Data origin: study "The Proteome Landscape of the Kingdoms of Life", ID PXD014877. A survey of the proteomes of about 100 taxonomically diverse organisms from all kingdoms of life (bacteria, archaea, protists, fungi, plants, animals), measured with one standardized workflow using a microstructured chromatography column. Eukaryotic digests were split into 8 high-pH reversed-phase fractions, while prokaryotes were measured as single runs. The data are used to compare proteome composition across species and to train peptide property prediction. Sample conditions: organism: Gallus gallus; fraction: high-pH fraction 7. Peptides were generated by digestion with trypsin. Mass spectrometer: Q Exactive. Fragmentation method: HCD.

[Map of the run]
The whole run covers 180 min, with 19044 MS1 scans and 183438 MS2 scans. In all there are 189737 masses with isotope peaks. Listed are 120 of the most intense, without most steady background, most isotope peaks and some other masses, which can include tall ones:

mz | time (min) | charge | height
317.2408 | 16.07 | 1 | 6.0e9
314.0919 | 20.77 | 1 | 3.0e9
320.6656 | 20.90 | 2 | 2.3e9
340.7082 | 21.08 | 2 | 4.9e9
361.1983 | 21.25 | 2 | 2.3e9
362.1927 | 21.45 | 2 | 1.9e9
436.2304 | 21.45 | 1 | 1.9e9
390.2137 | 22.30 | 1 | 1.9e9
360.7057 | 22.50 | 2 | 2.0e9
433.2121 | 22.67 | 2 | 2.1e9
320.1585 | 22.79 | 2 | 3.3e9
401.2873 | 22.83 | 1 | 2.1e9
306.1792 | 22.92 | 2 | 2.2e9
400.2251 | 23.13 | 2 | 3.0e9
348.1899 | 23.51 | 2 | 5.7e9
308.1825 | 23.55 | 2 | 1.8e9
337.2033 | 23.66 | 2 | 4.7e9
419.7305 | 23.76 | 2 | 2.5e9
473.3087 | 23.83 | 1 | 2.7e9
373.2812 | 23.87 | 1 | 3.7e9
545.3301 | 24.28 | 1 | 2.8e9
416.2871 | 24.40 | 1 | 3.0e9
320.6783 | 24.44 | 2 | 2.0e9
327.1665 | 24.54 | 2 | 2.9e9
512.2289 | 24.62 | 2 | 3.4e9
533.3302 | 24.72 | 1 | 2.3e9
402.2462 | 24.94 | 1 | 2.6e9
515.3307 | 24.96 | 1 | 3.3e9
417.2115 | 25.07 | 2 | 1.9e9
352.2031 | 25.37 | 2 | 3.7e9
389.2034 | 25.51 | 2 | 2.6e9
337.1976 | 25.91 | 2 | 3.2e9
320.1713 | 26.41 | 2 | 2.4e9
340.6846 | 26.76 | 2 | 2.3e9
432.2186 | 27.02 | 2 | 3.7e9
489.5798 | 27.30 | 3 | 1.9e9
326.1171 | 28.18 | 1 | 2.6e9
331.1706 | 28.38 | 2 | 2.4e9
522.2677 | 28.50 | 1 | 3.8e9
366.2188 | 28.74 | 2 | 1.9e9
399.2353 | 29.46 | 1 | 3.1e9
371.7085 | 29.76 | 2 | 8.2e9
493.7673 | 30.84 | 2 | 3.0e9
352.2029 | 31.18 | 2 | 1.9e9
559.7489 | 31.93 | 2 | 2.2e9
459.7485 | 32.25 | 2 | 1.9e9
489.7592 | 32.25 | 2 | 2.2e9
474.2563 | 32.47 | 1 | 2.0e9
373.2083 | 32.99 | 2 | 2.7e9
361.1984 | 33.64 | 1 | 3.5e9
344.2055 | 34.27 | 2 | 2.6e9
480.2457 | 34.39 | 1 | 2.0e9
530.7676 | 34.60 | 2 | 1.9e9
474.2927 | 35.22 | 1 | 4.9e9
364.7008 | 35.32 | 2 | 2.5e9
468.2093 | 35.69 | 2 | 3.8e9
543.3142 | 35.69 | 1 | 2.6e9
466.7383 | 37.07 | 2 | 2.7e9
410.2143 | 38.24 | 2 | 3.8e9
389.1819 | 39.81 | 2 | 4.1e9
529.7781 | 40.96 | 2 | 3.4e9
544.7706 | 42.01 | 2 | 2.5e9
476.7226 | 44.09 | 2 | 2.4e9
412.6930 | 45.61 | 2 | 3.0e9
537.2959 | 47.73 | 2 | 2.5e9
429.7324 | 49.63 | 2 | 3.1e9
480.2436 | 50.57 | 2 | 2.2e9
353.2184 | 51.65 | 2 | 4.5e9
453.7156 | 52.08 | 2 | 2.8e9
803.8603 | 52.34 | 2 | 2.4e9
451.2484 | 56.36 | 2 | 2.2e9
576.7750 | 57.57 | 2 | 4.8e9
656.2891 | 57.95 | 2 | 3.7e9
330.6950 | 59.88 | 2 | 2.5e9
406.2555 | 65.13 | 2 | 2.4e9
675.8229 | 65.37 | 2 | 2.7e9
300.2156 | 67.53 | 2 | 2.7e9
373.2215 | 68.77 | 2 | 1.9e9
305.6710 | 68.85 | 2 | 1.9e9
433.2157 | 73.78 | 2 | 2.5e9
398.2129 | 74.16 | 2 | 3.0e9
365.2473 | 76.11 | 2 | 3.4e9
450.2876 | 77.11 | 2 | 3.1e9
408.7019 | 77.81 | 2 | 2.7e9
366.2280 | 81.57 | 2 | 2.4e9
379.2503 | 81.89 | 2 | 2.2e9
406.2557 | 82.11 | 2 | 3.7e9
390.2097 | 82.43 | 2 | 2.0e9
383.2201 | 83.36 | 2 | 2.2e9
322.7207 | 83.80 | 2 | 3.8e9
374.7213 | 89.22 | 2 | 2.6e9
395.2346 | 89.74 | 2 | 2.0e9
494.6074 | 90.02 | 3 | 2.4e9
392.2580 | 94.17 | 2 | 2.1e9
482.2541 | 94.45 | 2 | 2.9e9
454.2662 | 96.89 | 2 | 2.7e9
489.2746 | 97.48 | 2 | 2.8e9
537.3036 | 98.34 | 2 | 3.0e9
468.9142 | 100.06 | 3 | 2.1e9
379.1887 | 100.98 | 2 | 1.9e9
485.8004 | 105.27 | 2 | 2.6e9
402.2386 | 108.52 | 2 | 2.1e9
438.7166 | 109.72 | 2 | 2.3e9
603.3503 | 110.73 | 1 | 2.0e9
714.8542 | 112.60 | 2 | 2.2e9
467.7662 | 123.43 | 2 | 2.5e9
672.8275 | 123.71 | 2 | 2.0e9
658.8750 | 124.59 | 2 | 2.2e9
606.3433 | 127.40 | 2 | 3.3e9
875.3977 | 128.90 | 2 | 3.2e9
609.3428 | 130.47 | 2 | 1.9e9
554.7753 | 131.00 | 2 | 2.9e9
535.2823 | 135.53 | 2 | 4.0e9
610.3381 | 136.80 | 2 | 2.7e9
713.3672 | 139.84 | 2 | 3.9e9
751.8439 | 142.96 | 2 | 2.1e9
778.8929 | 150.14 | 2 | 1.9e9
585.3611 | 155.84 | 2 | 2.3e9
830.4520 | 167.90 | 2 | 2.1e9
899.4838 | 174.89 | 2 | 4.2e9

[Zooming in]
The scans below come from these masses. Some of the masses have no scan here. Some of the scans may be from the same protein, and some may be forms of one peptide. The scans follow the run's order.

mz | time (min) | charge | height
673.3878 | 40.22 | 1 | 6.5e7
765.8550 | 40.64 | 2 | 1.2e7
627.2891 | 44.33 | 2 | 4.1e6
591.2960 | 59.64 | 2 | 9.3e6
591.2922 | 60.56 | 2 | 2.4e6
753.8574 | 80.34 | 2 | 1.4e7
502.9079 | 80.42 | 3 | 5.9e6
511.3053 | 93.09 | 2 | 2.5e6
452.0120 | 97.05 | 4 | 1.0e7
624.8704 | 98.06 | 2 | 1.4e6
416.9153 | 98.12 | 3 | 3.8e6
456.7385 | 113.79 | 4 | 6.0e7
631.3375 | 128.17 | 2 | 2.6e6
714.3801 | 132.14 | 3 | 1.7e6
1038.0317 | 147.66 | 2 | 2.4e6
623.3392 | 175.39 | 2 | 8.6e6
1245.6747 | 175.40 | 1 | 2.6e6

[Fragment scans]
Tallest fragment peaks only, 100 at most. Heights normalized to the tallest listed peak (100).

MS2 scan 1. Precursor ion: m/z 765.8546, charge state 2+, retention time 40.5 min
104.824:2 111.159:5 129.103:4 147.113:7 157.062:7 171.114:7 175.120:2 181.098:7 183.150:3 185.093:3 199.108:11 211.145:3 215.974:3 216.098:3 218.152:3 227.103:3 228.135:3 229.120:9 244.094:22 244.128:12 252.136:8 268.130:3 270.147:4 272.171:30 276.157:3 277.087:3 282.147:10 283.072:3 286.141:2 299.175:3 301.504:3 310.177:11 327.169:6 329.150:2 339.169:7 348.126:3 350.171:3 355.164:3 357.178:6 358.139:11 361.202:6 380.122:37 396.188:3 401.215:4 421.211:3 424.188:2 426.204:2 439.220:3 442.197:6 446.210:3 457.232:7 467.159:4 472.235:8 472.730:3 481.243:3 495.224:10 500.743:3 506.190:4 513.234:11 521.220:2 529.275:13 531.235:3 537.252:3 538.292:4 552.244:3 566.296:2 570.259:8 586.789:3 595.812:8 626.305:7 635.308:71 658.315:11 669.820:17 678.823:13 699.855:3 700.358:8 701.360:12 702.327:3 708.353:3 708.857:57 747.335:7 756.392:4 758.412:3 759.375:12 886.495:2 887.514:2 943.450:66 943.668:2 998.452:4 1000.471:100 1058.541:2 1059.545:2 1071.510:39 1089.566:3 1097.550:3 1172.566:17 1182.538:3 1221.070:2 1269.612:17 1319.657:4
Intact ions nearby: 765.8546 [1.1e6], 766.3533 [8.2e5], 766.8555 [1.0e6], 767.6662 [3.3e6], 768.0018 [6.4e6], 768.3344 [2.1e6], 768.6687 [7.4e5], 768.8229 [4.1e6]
ID: SSSPTAGPSTEGAEPR (confidence 0.99)
From: Lysine-specific demethylase 2B (KDM2B, A0A8V1A6W0)
Assigned peaks: b2-H2O at 157.062; internal-PT-CO at 171.114; y1 at 175.120; internal-PT-H2O at 181.098; internal-SP at 185.093; internal-PT at 199.108; internal-EP at 227.103; b3-H2O at 244.094; internal-PTA-H2O at 252.136; internal-SPT-H2O at 268.130; internal-PTA at 270.147; y2 at 272.171; internal-SPT at 286.141; internal-PTAG at 327.169; internal-GAEP at 355.164; internal-SPTA at 357.178; y3 at 401.215; b5-H2O at 442.197; y9²⁺ at 472.235; y10²⁺ at 500.743; b6-H2O at 513.234; y5 at 529.275; b6 at 531.235; b7-H2O at 570.259; y12²⁺ at 586.789; y13-H2O²⁺ at 626.305; y13²⁺ at 635.308; y6 at 658.315; y14-H2O²⁺ at 669.820; y14²⁺ at 678.823; y7 at 759.375; y9 at 943.450; y10 at 1000.471; y11 at 1071.510; y12 at 1172.566; y13 at 1269.612

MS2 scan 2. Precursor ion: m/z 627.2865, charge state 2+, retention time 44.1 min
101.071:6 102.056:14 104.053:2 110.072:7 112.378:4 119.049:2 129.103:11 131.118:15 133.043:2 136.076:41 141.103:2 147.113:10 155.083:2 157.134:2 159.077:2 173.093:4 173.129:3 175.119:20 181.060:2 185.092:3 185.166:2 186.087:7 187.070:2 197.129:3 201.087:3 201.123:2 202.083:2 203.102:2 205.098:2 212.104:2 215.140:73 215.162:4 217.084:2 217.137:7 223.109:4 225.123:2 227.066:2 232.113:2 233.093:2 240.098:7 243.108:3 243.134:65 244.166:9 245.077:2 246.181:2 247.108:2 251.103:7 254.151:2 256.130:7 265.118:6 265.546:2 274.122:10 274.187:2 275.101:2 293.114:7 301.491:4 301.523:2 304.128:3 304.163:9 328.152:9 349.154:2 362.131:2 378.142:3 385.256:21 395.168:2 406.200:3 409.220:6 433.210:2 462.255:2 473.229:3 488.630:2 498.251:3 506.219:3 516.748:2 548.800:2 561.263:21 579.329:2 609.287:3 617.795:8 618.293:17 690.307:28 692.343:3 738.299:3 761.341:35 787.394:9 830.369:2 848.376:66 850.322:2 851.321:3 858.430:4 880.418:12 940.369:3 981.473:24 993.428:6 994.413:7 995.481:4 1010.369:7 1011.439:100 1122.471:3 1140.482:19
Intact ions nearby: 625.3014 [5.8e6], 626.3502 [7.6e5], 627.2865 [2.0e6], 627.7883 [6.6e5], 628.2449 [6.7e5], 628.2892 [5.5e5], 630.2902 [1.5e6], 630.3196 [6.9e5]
ID: LEYSAEQEER (confidence 0.99)
From: Coiled-coil domain containing 171 (CCDC171, A0A8V0YNW8)
Assigned peaks: imm(Q) at 101.071; imm(E) at 102.056; imm(Y) at 136.076; internal-SA at 159.077; internal-AE-CO at 173.093; y1 at 175.119; internal-AE at 201.087; a2 at 215.140; internal-YS-CO at 223.109; b2-H2O at 225.123; internal-YS-H2O at 233.093; b2 at 243.134; internal-YS at 251.103; internal-EY-CO at 265.118; internal-EY-H2O at 275.101; internal-EY at 293.114; y2 at 304.163; b3 at 406.200; y3 at 433.210; y8²⁺ at 506.219; y4 at 561.263; y5 at 690.307; y6 at 761.341; y7-H2O at 830.369; y7 at 848.376; y8-H2O at 993.428; y8-NH3 at 994.413; y8 at 1011.439; y9-H2O at 1122.471; y9 at 1140.482

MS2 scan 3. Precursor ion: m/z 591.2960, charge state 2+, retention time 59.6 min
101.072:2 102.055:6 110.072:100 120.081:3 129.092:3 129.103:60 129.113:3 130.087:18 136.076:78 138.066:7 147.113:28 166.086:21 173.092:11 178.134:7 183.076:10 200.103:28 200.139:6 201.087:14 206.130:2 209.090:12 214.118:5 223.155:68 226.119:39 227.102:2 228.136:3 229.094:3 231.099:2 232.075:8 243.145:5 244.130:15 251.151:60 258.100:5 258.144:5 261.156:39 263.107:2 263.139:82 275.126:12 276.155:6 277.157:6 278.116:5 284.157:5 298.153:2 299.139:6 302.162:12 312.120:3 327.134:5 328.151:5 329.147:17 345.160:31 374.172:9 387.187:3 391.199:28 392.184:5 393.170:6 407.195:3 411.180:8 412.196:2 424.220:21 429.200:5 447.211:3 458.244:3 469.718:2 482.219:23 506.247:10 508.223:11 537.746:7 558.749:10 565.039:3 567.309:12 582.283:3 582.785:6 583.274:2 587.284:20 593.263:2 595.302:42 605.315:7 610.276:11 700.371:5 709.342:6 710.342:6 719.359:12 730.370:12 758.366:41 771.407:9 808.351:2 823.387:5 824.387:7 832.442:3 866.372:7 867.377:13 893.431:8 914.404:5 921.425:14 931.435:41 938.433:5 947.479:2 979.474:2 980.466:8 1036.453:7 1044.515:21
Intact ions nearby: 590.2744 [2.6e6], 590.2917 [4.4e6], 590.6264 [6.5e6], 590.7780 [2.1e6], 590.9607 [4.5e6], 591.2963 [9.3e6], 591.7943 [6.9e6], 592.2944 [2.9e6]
ID: HLC[+57.0215]AIYYNK (confidence 0.90)
From: Phenylalanine--tRNA ligase beta subunit (FARSB, Q5ZJ61)
Assigned peaks: imm(H) at 110.072; y1-H2O at 129.103; y1-NH3 at 130.087; imm(Y) at 136.076; y1 at 147.113; a2 at 223.155; internal-C[+57.0215]A at 232.075; y2-H2O at 243.145; y2-NH3 at 244.130; b2 at 251.151; y2 at 261.156; internal-IY at 277.157; internal-YN at 278.116; b5²⁺ at 298.153; internal-YY-CO at 299.139; internal-YY at 327.134; internal-LC[+57.0215]A at 345.160; b3-H2O at 393.170; y3-NH3 at 407.195; b3 at 411.180; y3 at 424.220; internal-LC[+57.0215]AI at 458.244; b4 at 482.219; internal-C[+57.0215]AIY at 508.223; a5 at 567.309; parent-H2O²⁺ at 582.283; parent-NH3²⁺ at 582.785; y4 at 587.284; b5 at 595.302; y5 at 700.371; a6 at 730.370; b6 at 758.366; y6 at 771.407; a7 at 893.431; y7-NH3 at 914.404; b7 at 921.425; y7 at 931.435; y8 at 1044.515
Probable second peptide in the scan: HHATYVNNLNVTEEK (3+, m/z 590.29): b2 at 275.126; y2 at 276.155; b4 at 447.211; y4 at 506.247; y5 at 605.315; b5 at 610.276; b6 at 709.342; y6 at 719.359; b7 at 823.387; y7 at 832.442

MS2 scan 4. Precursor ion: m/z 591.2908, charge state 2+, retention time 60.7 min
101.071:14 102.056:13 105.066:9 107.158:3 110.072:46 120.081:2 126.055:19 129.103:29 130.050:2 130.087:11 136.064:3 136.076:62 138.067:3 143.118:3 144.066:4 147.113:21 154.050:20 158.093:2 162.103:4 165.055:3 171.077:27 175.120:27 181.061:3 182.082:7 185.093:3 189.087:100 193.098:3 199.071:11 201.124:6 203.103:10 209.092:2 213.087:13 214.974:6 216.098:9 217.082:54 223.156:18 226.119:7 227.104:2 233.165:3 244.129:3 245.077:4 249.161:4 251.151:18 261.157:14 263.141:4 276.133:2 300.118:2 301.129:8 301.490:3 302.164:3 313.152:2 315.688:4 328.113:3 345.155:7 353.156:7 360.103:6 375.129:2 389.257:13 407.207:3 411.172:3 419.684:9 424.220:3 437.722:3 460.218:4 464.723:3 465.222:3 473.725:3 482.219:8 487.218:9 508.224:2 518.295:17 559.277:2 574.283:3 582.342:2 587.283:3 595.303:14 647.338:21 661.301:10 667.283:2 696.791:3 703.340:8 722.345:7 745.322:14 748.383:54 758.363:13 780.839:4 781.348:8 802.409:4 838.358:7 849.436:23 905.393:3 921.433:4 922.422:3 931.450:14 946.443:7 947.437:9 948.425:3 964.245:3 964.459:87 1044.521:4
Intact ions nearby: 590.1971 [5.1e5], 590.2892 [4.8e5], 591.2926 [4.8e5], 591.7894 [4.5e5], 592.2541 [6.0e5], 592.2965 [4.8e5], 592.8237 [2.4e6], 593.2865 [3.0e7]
The same precursor as scan 3. Shared peaks include scan 3's b5, b6, b7, y1, y2, y3, y4 and y8.
ID: HLC[+57.0215]AIYYNK (confidence 0.99)
From: Phenylalanine--tRNA ligase beta subunit (FARSB, Q5ZJ61)
Assigned peaks: imm(H) at 110.072; y1-H2O at 129.103; y1-NH3 at 130.087; imm(Y) at 136.076; y1 at 147.113; a2 at 223.156; y2-NH3 at 244.129; b2 at 251.151; y2 at 261.157; y3 at 424.220; b4 at 482.219; internal-C[+57.0215]AIY at 508.224; y4 at 587.283; b5 at 595.303; b6 at 758.363; b7 at 921.433; y8 at 1044.521

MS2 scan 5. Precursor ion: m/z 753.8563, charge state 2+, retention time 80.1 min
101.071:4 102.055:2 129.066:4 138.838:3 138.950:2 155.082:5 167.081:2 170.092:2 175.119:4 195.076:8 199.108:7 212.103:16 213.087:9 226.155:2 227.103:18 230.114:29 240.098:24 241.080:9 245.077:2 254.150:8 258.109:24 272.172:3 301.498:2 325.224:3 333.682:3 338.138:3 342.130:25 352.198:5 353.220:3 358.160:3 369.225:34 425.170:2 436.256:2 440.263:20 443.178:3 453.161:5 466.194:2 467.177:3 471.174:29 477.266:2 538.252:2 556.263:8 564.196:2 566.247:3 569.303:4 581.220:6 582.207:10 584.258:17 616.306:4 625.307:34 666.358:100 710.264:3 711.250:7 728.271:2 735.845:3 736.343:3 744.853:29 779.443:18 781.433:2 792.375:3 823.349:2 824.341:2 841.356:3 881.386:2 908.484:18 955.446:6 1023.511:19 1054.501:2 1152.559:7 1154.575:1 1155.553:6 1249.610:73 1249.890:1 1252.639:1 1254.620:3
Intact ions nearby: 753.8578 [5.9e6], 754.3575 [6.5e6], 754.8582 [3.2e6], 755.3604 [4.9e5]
ID: QEPEDELPEAPPR (confidence 0.99)
From: Lysine-specific demethylase 2B (KDM2B, A0A8V1A6W0)
Assigned peaks: a1 at 101.071; imm(E) at 102.055; y1 at 175.119; internal-EP-CO at 199.108; internal-EP at 227.103; a2 at 230.114; b2-H2O at 240.098; b2-NH3 at 241.080; internal-ED at 245.077; b2 at 258.109; y2 at 272.172; y6²⁺ at 333.682; b3-NH3 at 338.138; internal-PED at 342.130; y3-NH3 at 352.198; internal-DEL at 358.160; y3 at 369.225; y4 at 440.263; b4-H2O at 466.194; b4-NH3 at 467.177; internal-EPED at 471.174; y5 at 569.303; b5-H2O at 581.220; b5-NH3 at 582.207; internal-PEDEL at 584.258; y11-H2O²⁺ at 616.306; y11²⁺ at 625.307; y6 at 666.358; b6-H2O at 710.264; b6-NH3 at 711.250; b6 at 728.271; parent-H2O²⁺ at 744.853; y7 at 779.443; b7-H2O at 823.349; b7 at 841.356; y8 at 908.484; y9 at 1023.511; y10 at 1152.559; y11 at 1249.610

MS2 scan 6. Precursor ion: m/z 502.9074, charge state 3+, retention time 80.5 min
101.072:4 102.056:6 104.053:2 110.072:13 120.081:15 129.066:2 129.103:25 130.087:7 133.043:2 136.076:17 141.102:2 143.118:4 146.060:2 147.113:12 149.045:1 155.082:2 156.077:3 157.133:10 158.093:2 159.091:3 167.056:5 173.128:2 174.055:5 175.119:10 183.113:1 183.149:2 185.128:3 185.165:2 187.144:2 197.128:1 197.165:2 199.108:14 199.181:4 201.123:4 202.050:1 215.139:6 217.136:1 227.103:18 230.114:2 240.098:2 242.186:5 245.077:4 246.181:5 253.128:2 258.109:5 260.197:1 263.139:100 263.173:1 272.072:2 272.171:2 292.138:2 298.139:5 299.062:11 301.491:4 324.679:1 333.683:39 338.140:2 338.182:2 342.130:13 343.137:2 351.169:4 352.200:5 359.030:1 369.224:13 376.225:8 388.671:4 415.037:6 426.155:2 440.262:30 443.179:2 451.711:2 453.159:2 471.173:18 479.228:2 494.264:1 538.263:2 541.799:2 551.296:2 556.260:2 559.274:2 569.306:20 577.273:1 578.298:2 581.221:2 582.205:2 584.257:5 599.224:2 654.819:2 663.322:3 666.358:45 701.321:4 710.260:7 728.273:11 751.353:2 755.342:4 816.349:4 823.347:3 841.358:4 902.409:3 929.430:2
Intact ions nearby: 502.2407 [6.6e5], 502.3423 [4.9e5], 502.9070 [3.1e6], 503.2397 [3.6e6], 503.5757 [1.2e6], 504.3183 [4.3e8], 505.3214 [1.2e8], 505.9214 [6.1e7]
Same neutral mass as scan 5, at another charge and at about the same time. Recurring here: that scan's b7, y1, y2, y3, y4, y5, y6 and y6²⁺.
ID: QEPEDELPEAPPR (confidence 0.99)
From: Lysine-specific demethylase 2B (KDM2B, A0A8V1A6W0)
Assigned peaks: a1 at 101.072; imm(E) at 102.056; y1-NH3 at 158.093; y1 at 175.119; a2 at 230.114; b2-H2O at 240.098; b2 at 258.109; y2 at 272.171; internal-PEA at 298.139; y6-H2O²⁺ at 324.679; y6²⁺ at 333.683; internal-PED at 342.130; y3-NH3 at 352.200; y3 at 369.224; y4 at 440.262; internal-EPED at 471.173; y5-H2O at 551.296; y5 at 569.306; b5-H2O at 581.221; b5-NH3 at 582.205; internal-PEDEL at 584.257; y6 at 666.358; b6-H2O at 710.260; b6 at 728.273; b7-H2O at 823.347; b7 at 841.358

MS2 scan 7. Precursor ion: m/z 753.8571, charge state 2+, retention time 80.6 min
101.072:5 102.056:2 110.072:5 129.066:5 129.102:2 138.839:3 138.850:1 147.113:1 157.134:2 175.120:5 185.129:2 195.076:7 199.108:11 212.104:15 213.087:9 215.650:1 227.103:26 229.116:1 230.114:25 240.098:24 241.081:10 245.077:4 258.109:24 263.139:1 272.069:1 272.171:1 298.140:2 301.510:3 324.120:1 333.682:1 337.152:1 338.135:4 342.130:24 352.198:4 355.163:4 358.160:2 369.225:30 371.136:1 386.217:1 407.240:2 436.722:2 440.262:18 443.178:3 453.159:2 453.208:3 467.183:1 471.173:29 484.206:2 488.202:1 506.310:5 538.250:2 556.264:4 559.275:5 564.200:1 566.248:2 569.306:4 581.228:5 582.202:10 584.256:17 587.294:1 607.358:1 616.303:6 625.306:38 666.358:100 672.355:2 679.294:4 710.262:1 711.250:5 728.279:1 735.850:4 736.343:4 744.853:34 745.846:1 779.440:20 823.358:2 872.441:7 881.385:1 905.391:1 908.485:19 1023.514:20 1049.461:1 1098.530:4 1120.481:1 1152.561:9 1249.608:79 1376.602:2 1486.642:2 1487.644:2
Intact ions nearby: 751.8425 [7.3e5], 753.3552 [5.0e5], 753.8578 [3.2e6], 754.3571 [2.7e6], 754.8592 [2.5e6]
The same neutral mass as scan 6, in a different charge state and at about the same time. The peaks in common include scan 6's b6, y1, y2, y3, y4, y5, y6 and y6²⁺.
ID: QEPEDELPEAPPR (confidence 0.99)
From: Lysine-specific demethylase 2B (KDM2B, A0A8V1A6W0)
Assigned peaks: a1 at 101.072; imm(E) at 102.056; y1 at 175.120; internal-EP-CO at 199.108; internal-EP at 227.103; a2 at 230.114; b2-H2O at 240.098; b2-NH3 at 241.081; internal-ED at 245.077; b2 at 258.109; y2 at 272.171; internal-PEA at 298.140; internal-PED-H2O at 324.120; y6²⁺ at 333.682; b3-H2O at 337.152; b3-NH3 at 338.135; internal-PED at 342.130; y3-NH3 at 352.198; b3 at 355.163; internal-DEL at 358.160; y3 at 369.225; y4 at 440.262; b4-NH3 at 467.183; internal-EPED at 471.173; b4 at 484.206; y5 at 569.306; b5-H2O at 581.228; b5-NH3 at 582.202; internal-PEDEL at 584.256; y11-H2O²⁺ at 616.303; y11²⁺ at 625.306; y6 at 666.358; b6-H2O at 710.262; b6-NH3 at 711.250; b6 at 728.279; parent-H2O²⁺ at 744.853; y7 at 779.440; y8 at 908.485; y9 at 1023.514; b10-H2O at 1120.481; y10 at 1152.561; y11 at 1249.608

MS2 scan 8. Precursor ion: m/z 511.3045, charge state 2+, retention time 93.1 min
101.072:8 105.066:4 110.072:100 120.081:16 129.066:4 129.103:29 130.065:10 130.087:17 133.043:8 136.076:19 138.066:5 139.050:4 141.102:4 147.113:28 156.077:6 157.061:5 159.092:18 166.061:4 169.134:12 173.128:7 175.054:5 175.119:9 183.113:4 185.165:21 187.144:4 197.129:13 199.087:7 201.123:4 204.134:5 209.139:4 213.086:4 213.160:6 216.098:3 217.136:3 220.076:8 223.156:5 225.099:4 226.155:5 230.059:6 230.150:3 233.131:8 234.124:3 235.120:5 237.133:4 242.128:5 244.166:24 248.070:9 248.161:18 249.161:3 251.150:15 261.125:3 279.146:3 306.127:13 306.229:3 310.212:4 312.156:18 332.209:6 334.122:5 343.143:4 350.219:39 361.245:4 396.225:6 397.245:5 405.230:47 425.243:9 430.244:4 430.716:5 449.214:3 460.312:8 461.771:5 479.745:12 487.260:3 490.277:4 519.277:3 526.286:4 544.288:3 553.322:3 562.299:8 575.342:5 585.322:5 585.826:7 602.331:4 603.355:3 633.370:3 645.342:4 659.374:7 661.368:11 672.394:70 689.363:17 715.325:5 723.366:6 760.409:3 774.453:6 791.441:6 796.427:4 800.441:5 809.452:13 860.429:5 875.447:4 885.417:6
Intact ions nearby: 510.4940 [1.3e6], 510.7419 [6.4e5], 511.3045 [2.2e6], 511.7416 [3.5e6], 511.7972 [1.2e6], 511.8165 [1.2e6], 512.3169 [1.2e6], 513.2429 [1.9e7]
ID: VLHPDVITK (confidence 0.99)
From: Phenylalanine--tRNA ligase beta subunit (FARSB, Q5ZJ61)
Assigned peaks: imm(H) at 110.072; y1-H2O at 129.103; y1-NH3 at 130.087; y1 at 147.113; a2 at 185.165; internal-PD at 213.086; b2 at 213.160; internal-LH-CO at 223.156; y2-H2O at 230.150; internal-HP at 235.120; y2 at 248.161; internal-LH at 251.150; internal-PDV at 312.156; b3-H2O at 332.209; b3 at 350.219; y3 at 361.245; y7-H2O²⁺ at 396.225; y7²⁺ at 405.230; internal-PDVI at 425.243; internal-HPDV at 449.214; y4 at 460.312; y8²⁺ at 461.771; internal-PDVIT at 526.286; b5-H2O at 544.288; b5 at 562.299; y5 at 575.342; a6 at 633.370; b6 at 661.368; y6 at 672.394; b7 at 774.453; y7-H2O at 791.441; y7 at 809.452

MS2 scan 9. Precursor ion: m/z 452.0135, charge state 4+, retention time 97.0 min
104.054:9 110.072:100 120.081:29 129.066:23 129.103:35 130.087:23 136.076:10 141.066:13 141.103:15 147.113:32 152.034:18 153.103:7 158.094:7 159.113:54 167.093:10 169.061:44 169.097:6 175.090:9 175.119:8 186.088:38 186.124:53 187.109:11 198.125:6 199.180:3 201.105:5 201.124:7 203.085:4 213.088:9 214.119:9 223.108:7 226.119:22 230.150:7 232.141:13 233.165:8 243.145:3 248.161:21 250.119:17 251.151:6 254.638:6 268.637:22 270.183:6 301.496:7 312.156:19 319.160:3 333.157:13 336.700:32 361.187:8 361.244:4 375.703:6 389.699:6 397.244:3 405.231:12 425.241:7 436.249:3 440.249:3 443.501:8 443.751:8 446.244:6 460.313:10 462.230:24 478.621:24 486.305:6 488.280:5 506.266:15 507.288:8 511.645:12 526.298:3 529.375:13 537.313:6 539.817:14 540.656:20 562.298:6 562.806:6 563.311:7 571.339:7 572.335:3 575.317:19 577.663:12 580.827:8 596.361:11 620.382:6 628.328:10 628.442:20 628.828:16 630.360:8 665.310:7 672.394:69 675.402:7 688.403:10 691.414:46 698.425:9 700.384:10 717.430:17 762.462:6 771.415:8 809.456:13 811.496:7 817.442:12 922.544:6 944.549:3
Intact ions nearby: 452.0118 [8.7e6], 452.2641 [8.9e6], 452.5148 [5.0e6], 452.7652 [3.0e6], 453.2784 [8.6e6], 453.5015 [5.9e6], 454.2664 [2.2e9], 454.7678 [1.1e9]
Compared with scan 8, this peptide measures about 783.43 Da heavier. The peaks in common include scan 8's y1, y2, y3, y4, y6, y7 and y7²⁺.
ID: GQSVGK[+57.0215]LGVLHPDVITK (confidence 0.70)
From: Phenylalanine--tRNA ligase beta subunit (FARSB, Q5ZJ61), if the peptide is right
Assigned peaks: imm(H) at 110.072; y1-H2O at 129.103; y1-NH3 at 130.087; y1 at 147.113; a2 at 158.094; b2-NH3 at 169.061; b2 at 186.088; y2-H2O at 230.150; y2 at 248.161; internal-LGV at 270.183; internal-PDV at 312.156; y6²⁺ at 336.700; y3 at 361.244; y7²⁺ at 405.231; internal-PDVI at 425.241; y4 at 460.313; y13³⁺ at 478.621; y14³⁺ at 511.645; y10²⁺ at 539.817; y15³⁺ at 540.656; y11²⁺ at 596.361; y6 at 672.394; y13²⁺ at 717.430; y7 at 809.456; y8 at 922.544

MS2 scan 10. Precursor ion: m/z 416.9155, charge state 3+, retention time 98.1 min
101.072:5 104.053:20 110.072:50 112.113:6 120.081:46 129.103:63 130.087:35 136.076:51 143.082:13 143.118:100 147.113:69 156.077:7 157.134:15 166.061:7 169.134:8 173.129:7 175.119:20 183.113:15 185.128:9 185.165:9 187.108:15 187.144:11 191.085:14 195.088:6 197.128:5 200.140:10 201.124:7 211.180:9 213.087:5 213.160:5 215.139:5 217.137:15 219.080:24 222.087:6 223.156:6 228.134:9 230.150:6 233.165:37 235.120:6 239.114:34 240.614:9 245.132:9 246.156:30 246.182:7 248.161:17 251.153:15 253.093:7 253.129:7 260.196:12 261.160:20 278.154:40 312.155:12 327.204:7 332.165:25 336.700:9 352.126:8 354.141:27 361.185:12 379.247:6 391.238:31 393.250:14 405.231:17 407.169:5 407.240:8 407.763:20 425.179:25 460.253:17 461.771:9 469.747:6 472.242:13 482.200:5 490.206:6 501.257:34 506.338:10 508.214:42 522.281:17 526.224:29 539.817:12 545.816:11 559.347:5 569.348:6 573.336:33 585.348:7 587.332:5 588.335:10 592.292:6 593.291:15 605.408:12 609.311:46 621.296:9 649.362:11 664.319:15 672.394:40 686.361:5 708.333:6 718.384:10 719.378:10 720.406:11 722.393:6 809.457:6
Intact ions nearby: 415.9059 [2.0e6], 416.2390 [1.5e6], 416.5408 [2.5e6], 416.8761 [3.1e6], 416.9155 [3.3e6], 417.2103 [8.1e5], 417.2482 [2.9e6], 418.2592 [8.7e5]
Relative to scan 8, this peptide measures about 227.13 Da heavier. Shared peaks include that scan's y1, y2, y6, y7, y7²⁺ and y8²⁺.
ID: [+57.0215]-LGVLHPDVITK (confidence 0.90)
From: Phenylalanine--tRNA ligase beta subunit (FARSB, Q5ZJ61)
Assigned peaks: imm(H) at 110.072; y1-H2O at 129.103; y1-NH3 at 130.087; a1 at 143.118; y1 at 147.113; a2 at 200.140; b2 at 228.134; y2-H2O at 230.150; y2 at 248.161; internal-PDV at 312.155; b3 at 327.204; y6²⁺ at 336.700; y7²⁺ at 405.231; internal-GVLH at 407.240; y8²⁺ at 461.771; y10²⁺ at 539.817; y6 at 672.394; y7 at 809.457

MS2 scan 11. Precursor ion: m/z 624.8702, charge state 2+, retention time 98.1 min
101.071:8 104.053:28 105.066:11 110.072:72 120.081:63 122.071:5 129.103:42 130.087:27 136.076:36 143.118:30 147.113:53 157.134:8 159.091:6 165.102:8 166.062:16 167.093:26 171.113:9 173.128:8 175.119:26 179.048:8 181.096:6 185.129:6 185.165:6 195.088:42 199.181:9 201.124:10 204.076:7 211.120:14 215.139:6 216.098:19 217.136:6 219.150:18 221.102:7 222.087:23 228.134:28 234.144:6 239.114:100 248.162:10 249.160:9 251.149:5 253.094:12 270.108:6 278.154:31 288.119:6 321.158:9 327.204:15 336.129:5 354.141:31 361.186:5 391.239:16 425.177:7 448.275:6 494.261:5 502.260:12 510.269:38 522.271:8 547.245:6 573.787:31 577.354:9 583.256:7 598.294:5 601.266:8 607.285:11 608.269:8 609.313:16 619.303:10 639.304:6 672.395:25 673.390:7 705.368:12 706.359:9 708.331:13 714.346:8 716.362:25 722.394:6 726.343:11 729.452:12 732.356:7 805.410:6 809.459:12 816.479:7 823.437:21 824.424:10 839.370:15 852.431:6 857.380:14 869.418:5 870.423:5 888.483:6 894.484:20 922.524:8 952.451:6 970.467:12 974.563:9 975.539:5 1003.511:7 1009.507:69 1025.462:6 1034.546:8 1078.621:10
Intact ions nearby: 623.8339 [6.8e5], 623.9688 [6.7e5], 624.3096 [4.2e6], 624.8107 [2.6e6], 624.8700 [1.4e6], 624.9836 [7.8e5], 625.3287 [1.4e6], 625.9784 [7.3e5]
The same neutral mass as scan 10, in a different charge state and at about the same time. The peaks in common include scan 10's b2, b3, y1, y2, y6 and y7.
ID: [+57.0215]-LGVLHPDVITK (confidence 0.85)
From: Phenylalanine--tRNA ligase beta subunit (FARSB, Q5ZJ61)
Assigned peaks: imm(H) at 110.072; y1-H2O at 129.103; y1-NH3 at 130.087; a1 at 143.118; y1 at 147.113; b1 at 171.113; b2 at 228.134; y2 at 248.162; b3 at 327.204; b5 at 577.354; y6 at 672.395; y7 at 809.459; b8 at 888.483; y8 at 922.524; y10 at 1078.621

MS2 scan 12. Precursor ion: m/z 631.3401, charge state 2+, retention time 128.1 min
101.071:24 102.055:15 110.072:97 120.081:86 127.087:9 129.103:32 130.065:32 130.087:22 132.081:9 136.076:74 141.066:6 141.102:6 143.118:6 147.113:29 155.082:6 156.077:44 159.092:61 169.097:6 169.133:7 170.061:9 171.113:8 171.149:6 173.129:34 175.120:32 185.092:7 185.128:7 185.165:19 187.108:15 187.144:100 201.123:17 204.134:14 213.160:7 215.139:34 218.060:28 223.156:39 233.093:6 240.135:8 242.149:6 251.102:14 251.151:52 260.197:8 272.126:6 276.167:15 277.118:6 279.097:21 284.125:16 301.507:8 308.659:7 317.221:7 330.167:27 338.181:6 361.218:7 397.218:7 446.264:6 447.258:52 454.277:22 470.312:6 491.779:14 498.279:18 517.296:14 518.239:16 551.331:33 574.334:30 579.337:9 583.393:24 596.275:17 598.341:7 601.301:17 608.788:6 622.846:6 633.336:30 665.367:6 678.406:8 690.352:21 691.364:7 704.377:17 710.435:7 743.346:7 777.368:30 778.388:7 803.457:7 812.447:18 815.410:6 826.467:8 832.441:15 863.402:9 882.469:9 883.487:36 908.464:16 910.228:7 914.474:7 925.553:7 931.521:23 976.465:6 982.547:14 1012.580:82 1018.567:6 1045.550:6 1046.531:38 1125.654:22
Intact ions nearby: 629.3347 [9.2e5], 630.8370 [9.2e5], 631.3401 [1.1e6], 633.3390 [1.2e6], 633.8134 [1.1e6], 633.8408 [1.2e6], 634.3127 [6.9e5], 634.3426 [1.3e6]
ID: TLDVQWAEGLK with an M+2 precursor (confidence 0.85)
From: Lysine-specific demethylase 2B (KDM2B, A0A8V1A6W0)
Assigned peaks: imm(Q) at 101.071; imm(E) at 102.055; y1-H2O at 129.103; y1-NH3 at 130.087; y1 at 147.113; imm(W) at 159.092; a2 at 187.144; b2 at 215.139; y2 at 260.197; y3 at 317.221; b3 at 330.167; y4 at 446.264; y5 at 517.296; y9 at 1045.550

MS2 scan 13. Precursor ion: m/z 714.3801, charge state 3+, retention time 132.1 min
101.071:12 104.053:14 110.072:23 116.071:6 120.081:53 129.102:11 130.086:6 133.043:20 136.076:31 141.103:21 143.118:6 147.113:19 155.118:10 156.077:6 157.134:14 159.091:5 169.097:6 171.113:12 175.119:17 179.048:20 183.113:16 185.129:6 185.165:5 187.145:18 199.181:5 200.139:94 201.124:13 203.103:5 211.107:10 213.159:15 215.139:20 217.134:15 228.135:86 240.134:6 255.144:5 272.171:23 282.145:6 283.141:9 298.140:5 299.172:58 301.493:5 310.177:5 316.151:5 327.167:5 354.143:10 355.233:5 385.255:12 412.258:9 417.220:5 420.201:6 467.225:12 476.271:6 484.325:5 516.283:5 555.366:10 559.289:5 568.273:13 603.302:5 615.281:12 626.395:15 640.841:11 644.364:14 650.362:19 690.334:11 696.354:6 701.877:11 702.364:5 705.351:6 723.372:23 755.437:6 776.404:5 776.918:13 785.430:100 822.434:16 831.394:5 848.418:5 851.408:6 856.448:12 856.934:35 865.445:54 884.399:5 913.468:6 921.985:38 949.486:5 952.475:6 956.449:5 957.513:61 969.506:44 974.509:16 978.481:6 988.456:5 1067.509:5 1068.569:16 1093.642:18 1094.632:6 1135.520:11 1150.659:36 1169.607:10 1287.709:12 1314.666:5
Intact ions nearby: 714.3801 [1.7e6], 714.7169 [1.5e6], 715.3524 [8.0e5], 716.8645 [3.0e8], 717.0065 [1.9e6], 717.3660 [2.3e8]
ID: NLALC[+57.0215]PANHGPLQEAAVIPR (confidence 0.99)
From: Junction plakoglobin (JUP, A0A8V0ZIZ1)
Assigned peaks: imm(Q) at 101.071; imm(H) at 110.072; imm(C(cam)) at 133.043; internal-PA-CO at 141.103; internal-LA-CO at 157.134; internal-PA at 169.097; y1 at 175.119; internal-LA at 185.129; internal-VI-CO at 185.165; a2 at 200.139; b2-NH3 at 211.107; internal-VI at 213.159; b2 at 228.135; y2-NH3 at 255.144; y2 at 272.171; b3-NH3 at 282.145; internal-PAN at 283.141; b3 at 299.172; internal-AAVI at 355.233; y3 at 385.255; b4 at 412.258; internal-PANH at 420.201; y4 at 484.325; y5 at 555.366; y6 at 626.395; y12²⁺ at 644.364; y7 at 755.437; y15-NH3²⁺ at 776.918; y15²⁺ at 785.430; y16-H2O²⁺ at 856.448; y16-NH3²⁺ at 856.934; y16²⁺ at 865.445; y17-NH3²⁺ at 913.468; y17²⁺ at 921.985; y18²⁺ at 957.513; y10 at 1093.642; y11 at 1150.659; y12 at 1287.709
Probable second peptide in the scan: LGSTVFVANLDYK (2+, m/z 713.88): y1 at 147.113; b2 at 171.113; y2 at 310.177; y6 at 723.372; y7 at 822.434; y8 at 969.506; y9 at 1068.569

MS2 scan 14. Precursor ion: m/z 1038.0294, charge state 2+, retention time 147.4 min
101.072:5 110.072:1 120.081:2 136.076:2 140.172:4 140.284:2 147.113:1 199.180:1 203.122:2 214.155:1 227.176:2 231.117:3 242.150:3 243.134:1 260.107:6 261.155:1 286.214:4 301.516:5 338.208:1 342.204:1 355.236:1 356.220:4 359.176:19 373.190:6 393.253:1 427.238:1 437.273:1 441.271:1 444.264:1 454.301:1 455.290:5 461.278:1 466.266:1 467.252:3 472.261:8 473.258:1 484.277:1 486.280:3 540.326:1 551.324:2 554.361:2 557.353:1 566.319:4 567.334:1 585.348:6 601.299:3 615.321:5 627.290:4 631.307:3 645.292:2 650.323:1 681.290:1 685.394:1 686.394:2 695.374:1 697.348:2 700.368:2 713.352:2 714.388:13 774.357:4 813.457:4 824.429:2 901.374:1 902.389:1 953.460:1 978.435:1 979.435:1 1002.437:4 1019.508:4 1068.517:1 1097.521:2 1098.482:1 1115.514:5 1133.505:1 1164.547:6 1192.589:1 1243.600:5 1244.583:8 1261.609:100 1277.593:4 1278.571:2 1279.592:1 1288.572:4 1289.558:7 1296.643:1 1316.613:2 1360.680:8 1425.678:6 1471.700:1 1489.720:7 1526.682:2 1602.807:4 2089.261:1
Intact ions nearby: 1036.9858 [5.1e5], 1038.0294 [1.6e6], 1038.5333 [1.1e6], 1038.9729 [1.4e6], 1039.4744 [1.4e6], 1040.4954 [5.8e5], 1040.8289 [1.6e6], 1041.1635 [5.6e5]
ID: VMQLLEVPPNEENGYTIK with an M+1 precursor (confidence 0.99)
From: Phenylalanine--tRNA ligase beta subunit (FARSB, Q5ZJ61)
Assigned peaks: imm(Q) at 101.072; imm(Y) at 136.076; y1 at 147.113; internal-LL-CO at 199.180; a2 at 203.122; internal-QL-CO at 214.155; internal-LL at 227.176; b2 at 231.117; internal-QL at 242.150; internal-LE at 243.134; internal-MQ at 260.107; internal-LLE-H2O at 338.208; internal-LEV at 342.204; internal-QLL at 355.236; internal-LLE at 356.220; b3 at 359.176; internal-MQL at 373.190; a4 at 444.264; internal-LLEV at 455.290; b4 at 472.261; internal-QLLE at 484.277; internal-MQLL at 486.280; a5 at 557.353; b5-H2O at 567.334; b5 at 585.348; y11²⁺ at 631.307; internal-PPNEEN at 681.290; a6 at 686.394; y6 at 695.374; b6 at 714.388; b7 at 813.457; y8 at 953.460; y10 at 1164.547; y11-H2O at 1243.600; y11-NH3 at 1244.583; y11 at 1261.609; y12 at 1360.680; y13-H2O at 1471.700; y13 at 1489.720; y14 at 1602.807

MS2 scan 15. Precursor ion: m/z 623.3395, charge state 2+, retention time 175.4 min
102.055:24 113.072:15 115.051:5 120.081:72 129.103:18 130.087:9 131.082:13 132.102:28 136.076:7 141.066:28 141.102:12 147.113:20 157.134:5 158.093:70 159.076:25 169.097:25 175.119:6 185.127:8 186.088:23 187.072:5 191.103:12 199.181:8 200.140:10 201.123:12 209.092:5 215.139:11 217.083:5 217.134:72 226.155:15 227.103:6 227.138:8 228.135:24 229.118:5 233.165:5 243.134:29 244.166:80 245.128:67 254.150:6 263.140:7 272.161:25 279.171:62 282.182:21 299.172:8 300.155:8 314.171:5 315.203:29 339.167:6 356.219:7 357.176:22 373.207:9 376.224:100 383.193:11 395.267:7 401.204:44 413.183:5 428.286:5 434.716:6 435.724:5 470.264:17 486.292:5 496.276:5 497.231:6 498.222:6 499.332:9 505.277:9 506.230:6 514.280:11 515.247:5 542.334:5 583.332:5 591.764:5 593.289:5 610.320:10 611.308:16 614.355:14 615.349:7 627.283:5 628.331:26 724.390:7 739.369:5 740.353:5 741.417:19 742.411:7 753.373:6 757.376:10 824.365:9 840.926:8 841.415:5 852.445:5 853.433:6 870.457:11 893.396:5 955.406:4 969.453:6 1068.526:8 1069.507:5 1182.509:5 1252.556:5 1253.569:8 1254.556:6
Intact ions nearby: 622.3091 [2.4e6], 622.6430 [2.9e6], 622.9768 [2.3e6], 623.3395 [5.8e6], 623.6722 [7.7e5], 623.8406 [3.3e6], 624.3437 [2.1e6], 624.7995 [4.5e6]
ID: SALEINIEPFL (confidence 0.99)
From: Phenylalanine--tRNA ligase beta subunit (FARSB, Q5ZJ61)
Assigned peaks: imm(E) at 102.055; imm(F) at 120.081; a2 at 131.082; y1 at 132.102; b2-H2O at 141.066; internal-AL-CO at 157.134; b2 at 159.076; internal-AL at 185.127; internal-IN-CO at 200.140; internal-EP-H2O at 209.092; internal-LE-CO at 215.139; internal-PF-CO at 217.134; internal-EP at 227.103; internal-IN at 228.135; internal-LE at 243.134; a3 at 244.166; internal-PF at 245.128; b3-H2O at 254.150; b3 at 272.161; y2 at 279.171; internal-ALE at 314.171; internal-EIN-H2O at 339.167; internal-LEI at 356.219; internal-EIN at 357.176; a4 at 373.207; y3 at 376.224; b4-H2O at 383.193; b4 at 401.204; internal-LEIN at 470.264; b5-H2O at 496.276; b6-H2O at 610.320; b6-NH3 at 611.308; b6 at 628.331; b7-NH3 at 724.390; b7 at 741.417; b8-H2O at 852.445; b8-NH3 at 853.433; b8 at 870.457

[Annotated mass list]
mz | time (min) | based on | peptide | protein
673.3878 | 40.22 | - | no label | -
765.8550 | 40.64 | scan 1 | SSSPTAGPSTEGAEPR | KDM2B
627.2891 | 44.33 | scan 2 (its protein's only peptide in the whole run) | LEYSAEQEER | CCDC171 (rests on one peptide)
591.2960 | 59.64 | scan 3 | HLC[+57.0215]AIYYNK | FARSB
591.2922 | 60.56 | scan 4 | HLC[+57.0215]AIYYNK | FARSB
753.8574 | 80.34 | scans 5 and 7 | QEPEDELPEAPPR | KDM2B
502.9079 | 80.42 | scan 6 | QEPEDELPEAPPR | KDM2B
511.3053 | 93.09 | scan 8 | VLHPDVITK | FARSB
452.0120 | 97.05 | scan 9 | GQSVGK[+57.0215]LGVLHPDVITK (uncertain) | FARSB, if the peptide is right
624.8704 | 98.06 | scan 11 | [+57.0215]-LGVLHPDVITK | FARSB
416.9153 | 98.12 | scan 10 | [+57.0215]-LGVLHPDVITK | FARSB
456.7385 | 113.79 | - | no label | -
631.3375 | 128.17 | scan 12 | TLDVQWAEGLK with an M+2 precursor | KDM2B
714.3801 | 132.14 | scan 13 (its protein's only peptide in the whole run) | NLALC[+57.0215]PANHGPLQEAAVIPR | JUP (rests on one peptide)
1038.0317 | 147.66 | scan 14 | VMQLLEVPPNEENGYTIK with an M+1 precursor | FARSB
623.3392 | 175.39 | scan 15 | SALEINIEPFL | FARSB
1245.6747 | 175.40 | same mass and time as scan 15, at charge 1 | SALEINIEPFL | FARSB

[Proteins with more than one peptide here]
- Scans 1, 5, 6, 7 and 12: 3 peptides of Lysine-specific demethylase 2B (KDM2B, A0A8V1A6W0). These scans cover residues 765-777, 786-801 and 1050-1060 of its 1209 residues.
- Scans 3, 4, 8, 10, 11, 14 and 15: 5 peptides of Phenylalanine--tRNA ligase beta subunit (FARSB, Q5ZJ61). These scans cover residues 497-505, 519-536, 561-571 and 579-589 of its 589 residues. Scan 9 may belong here too.